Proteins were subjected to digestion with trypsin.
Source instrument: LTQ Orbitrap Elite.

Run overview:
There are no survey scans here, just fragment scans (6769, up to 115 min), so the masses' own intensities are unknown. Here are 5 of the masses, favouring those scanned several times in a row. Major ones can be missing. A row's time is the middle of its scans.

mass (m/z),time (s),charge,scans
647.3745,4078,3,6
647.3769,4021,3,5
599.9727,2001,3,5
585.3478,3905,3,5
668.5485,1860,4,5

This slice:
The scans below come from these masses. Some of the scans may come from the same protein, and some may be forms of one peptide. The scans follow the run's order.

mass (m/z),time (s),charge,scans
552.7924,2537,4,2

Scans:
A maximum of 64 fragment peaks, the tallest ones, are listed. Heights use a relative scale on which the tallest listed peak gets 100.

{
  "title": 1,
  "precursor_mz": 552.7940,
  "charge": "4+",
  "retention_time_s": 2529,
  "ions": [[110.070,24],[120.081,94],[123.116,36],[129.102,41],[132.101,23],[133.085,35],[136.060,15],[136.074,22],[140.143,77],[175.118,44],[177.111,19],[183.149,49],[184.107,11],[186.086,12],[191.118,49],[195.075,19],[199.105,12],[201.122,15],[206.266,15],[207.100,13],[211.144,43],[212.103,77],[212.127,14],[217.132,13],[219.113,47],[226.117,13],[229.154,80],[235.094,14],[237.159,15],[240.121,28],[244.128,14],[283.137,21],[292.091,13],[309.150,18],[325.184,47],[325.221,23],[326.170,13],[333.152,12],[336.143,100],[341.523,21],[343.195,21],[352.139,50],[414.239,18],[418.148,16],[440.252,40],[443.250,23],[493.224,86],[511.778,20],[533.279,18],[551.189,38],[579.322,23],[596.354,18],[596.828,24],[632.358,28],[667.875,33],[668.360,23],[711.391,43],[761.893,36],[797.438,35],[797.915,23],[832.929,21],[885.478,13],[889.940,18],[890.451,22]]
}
Interpretation: FANPNAATSAAGIHFAAPPARR, 0.99
Matched peaks: 110.070 imm. H | 120.081 imm. F | 175.118 y1 | 191.118 a2 | 219.113 b2 | 226.117 internal AAT-H2O | 244.128 internal AAT | 283.137 internal ANP | 333.152 b3 | 341.523 y9^3 | 443.250 y8^2 | 511.778 y9^2 | 579.322 y5-NH3 | 596.354 y5 | 596.828 y11^2 | 632.358 y12^2 | 667.875 y13^2 | 711.391 y14^2 | 797.438 y16^2

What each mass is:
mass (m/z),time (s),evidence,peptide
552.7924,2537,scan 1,FANPNAATSAAGIHFAAPPARR